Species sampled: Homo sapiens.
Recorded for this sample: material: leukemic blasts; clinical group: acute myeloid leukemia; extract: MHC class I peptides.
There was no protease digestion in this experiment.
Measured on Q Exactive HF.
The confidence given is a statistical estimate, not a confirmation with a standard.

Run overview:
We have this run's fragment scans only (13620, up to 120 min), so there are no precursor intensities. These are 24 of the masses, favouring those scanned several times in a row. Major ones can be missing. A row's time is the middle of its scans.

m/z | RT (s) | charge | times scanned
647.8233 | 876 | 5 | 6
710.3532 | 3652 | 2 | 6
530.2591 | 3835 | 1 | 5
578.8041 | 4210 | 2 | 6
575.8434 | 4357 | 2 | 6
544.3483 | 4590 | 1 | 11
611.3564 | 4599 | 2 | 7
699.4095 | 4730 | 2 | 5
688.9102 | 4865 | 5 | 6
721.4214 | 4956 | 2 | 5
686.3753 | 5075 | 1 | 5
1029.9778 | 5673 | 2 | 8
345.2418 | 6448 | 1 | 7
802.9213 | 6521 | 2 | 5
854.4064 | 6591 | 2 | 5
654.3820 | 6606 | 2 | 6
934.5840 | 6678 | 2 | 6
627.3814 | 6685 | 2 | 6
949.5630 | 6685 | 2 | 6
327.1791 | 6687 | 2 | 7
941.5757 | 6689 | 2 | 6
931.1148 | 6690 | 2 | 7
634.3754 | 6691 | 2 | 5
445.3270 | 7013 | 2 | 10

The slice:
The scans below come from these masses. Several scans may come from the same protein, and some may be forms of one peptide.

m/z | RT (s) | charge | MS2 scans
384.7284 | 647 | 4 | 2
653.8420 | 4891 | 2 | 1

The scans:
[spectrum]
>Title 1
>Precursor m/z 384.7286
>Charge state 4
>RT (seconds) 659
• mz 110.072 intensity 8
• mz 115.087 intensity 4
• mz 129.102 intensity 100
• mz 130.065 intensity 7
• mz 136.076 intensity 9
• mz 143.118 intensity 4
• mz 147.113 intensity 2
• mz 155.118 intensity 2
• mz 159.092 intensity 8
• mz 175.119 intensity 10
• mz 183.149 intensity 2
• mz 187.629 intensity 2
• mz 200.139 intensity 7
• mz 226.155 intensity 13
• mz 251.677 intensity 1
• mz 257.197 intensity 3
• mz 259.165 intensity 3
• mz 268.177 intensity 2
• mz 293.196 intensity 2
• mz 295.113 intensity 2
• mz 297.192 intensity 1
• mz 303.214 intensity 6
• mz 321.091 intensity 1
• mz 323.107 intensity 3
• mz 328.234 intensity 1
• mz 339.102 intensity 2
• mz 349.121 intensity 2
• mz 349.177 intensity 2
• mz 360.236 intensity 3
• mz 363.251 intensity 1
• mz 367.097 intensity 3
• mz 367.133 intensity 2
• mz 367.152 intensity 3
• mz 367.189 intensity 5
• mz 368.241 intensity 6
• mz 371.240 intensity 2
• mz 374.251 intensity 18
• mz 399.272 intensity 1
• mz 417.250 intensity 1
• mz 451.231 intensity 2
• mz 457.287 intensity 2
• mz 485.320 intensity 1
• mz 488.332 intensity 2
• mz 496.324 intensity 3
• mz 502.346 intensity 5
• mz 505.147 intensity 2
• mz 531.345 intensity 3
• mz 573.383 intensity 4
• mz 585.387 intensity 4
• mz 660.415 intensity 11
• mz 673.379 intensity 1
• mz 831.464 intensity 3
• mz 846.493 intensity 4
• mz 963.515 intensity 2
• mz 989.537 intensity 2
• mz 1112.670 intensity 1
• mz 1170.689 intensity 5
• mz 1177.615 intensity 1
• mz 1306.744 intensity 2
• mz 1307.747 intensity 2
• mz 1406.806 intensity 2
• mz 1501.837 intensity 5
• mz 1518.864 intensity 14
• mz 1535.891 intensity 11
Match: KRKYNWSAKAKR
How sure: very high
Protein: Large ribosomal subunit protein eL37 (RPL37, P61927)
Peak labels: 136.076 immonium Y, 159.092 immonium W, 175.119 y(1), 187.629 y(3) 2+, 251.677 y(4) 2+, 268.177 b(2)-NH3, 303.214 y(2), 328.234 internal KAK, 374.251 y(3), 399.272 internal AKAK, 485.320 y(4)-NH3, 502.346 y(4), 573.383 y(5), 660.415 y(6), 673.379 b(5)-NH3, 846.493 y(7), 963.515 b(7), 1535.891 precursor

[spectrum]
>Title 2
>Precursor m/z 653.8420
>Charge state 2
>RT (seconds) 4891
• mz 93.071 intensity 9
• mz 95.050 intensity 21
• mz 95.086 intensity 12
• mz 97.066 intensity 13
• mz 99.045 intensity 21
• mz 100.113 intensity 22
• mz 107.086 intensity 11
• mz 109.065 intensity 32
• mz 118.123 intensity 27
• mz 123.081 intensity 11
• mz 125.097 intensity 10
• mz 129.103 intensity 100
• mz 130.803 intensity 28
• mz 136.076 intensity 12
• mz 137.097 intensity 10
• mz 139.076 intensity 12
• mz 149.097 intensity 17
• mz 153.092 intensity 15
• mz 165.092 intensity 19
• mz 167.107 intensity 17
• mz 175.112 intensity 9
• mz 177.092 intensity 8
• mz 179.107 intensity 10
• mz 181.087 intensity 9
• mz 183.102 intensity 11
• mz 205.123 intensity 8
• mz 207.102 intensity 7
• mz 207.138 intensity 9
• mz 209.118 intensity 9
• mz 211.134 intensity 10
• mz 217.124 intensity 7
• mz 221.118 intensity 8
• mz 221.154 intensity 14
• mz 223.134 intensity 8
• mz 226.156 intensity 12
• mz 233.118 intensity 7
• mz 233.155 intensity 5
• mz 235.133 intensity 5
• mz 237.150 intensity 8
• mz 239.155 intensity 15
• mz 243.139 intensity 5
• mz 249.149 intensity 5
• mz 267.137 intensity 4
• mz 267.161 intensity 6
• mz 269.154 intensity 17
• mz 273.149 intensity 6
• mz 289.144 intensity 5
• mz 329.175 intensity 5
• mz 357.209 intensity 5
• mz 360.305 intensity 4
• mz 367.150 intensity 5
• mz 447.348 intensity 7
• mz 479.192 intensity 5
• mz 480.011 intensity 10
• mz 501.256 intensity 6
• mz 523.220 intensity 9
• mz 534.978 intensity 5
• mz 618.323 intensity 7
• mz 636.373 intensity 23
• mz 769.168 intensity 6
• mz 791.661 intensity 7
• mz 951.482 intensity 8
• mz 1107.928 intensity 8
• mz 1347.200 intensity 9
Match: not identified

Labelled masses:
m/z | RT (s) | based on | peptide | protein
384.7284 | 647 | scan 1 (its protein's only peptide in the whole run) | KRKYNWSAKAKR | RPL37 (rests on one peptide)
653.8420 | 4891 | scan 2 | unlabelled | -